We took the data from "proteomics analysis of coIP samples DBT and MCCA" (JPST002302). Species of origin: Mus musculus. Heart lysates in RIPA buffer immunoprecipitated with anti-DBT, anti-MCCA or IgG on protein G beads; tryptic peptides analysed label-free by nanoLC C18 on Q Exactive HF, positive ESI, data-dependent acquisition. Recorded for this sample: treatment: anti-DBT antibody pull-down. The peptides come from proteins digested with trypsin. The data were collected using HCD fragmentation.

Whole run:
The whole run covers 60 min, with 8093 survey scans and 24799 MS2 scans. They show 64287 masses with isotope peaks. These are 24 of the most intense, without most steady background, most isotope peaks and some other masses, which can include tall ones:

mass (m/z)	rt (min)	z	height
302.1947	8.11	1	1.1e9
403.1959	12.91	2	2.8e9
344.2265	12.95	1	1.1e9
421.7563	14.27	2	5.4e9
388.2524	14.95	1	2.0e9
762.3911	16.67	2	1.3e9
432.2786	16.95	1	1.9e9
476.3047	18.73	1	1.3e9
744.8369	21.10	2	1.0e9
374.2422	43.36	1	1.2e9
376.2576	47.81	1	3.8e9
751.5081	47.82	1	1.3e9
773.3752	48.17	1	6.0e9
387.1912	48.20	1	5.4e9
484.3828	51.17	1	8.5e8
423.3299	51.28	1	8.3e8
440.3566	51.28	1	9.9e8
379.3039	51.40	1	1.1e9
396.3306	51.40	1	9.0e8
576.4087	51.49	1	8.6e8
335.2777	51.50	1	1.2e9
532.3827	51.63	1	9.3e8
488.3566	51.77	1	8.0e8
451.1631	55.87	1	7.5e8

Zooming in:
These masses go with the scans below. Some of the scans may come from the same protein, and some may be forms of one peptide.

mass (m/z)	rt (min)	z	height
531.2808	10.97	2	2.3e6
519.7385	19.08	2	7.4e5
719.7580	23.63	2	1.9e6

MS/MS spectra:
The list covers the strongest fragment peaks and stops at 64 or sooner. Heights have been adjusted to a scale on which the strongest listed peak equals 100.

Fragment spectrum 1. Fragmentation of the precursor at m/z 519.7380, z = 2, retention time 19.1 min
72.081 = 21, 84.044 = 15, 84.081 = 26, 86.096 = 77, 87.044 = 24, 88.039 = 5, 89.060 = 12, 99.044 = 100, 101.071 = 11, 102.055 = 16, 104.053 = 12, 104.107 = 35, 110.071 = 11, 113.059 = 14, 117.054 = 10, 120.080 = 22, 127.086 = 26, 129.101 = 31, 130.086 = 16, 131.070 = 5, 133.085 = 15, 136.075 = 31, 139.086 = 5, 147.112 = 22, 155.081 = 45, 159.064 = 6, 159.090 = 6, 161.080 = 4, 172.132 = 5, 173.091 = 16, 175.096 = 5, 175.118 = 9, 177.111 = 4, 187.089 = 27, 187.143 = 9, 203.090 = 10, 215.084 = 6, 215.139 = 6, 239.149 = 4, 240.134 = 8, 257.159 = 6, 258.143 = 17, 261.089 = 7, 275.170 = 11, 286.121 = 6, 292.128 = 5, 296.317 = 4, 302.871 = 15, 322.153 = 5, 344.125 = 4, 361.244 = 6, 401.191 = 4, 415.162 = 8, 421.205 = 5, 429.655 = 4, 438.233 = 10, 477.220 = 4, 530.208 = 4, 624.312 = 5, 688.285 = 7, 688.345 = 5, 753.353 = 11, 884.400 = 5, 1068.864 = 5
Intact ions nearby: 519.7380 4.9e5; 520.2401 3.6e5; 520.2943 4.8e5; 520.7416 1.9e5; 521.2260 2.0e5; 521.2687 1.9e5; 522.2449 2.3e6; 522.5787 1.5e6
Peak identities: y1 +K at 147.112, y2 +Q at 275.170, y3 +Y at 438.233, y4 +W at 624.312, y5 +E at 753.353, y6 +M at 884.400, b2 +[Delta:H(2)C(2)]-AG at 155.081, b3 +M at 286.121, b4 +E at 415.162, y1-18 at 129.101, y1-17 at 130.086, y2-18 at 257.159, y2-17 at 258.143, y3-17 at 421.205, a2 at 127.086, immonium E-18 at 84.044, immonium K-17 at 84.081, immonium Q at 101.071, immonium E at 102.055, immonium M at 104.053, immonium Y at 136.075, immonium W at 159.090
Matches: {"[Delta:H(2)C(2)]-AGMEWYQK": 0.85}

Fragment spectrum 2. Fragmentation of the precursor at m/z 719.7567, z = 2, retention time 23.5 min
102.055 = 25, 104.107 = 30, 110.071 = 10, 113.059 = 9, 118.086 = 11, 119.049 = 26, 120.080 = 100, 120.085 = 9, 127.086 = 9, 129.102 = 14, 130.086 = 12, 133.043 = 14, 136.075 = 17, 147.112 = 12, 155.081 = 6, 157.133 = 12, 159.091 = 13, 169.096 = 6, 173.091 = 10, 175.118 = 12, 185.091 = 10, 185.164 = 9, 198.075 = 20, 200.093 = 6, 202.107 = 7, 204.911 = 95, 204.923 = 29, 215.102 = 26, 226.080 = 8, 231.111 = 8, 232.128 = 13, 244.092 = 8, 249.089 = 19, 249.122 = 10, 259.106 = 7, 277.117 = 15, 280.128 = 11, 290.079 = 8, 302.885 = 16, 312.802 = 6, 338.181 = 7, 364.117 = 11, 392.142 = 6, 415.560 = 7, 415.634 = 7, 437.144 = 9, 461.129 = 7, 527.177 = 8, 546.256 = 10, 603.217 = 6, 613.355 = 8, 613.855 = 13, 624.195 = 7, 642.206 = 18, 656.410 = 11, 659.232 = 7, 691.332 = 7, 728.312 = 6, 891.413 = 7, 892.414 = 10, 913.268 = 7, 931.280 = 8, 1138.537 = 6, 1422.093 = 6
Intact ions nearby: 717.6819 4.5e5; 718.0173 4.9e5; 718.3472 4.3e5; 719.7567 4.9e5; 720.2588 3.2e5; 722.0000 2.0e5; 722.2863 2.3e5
Peak identities: y1 +V at 118.086, y2 +N at 232.128, b2 +M[Oxidation]T at 249.089, b3 +D at 364.117, b4 +Y at 527.177, b5 +D at 642.206, b7 +C[Carbamidomethyl]E at 931.280, y2-17 at 215.102, b2-64 at 185.091, b5-18 at 624.195, b7-18 at 913.268, internal C[Carbamidomethyl]EF at 437.144, immonium E at 102.055, immonium F at 120.080, immonium C(cam) at 133.043, immonium Y at 136.075
Matches: {"M[Oxidation]TDYDC[Carbamidomethyl]EFENV": 0.99}

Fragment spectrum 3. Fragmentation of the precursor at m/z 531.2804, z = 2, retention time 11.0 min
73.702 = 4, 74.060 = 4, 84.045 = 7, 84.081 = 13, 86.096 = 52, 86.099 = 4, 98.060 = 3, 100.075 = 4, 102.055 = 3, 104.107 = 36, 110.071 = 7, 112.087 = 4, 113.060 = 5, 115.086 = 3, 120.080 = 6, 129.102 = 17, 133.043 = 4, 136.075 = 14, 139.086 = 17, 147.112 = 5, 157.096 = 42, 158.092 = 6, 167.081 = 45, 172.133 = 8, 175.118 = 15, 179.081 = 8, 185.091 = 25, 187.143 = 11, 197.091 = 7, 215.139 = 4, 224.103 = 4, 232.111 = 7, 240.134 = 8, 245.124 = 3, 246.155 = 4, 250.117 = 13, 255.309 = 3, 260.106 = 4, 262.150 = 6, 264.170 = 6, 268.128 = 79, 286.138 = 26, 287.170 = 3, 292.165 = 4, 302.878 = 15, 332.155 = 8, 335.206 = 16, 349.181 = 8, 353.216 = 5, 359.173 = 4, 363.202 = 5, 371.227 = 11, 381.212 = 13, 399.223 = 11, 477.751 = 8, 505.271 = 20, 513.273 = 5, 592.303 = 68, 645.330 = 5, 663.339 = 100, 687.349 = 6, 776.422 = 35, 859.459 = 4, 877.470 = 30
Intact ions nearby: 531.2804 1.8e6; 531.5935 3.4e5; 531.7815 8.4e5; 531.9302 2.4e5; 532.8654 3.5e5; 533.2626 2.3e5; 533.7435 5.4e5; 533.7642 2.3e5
Peak identities: y1 +R at 175.118, y2 +S at 262.150, y3 +S at 349.181, y5 +GV at 505.271, y6 +S at 592.303, y7 +A at 663.339, y8 +L at 776.422, y9 +T at 877.470, b1 +[Delta:H(2)C(2)]-A at 98.060, b2 +S at 185.091, b3 +T at 286.138, b4 +L at 399.223, y1-17 at 158.092, y2-17 at 245.124, y3-17 at 332.155, y7-18 at 645.330, y9-18 at 859.459, b2-18 at 167.081, b3-18 at 268.128, b4-18 at 381.212, a2 at 157.096, a4 at 371.227, internal TL-28 at 187.143, internal TL at 215.139, immonium T at 74.060, immonium L/I at 86.096, immonium R-17 at 112.087
Matches: {"[Delta:H(2)C(2)]-ASTLASGVSSR": 0.85}

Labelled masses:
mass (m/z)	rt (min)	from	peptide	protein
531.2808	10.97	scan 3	[Delta:H(2)C(2)]-ASTLASGVSSR	-
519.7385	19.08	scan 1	[Delta:H(2)C(2)]-AGMEWYQK	Dpt
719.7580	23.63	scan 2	M[Oxidation]TDYDC[Carbamidomethyl]EFENV	Dpt

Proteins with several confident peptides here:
- Scans 1 and 2: 2 peptides of Dermatopontin (Dpt, Q9QZZ6). These scans cover residues 98-105 and 191-201 of its 201 residues.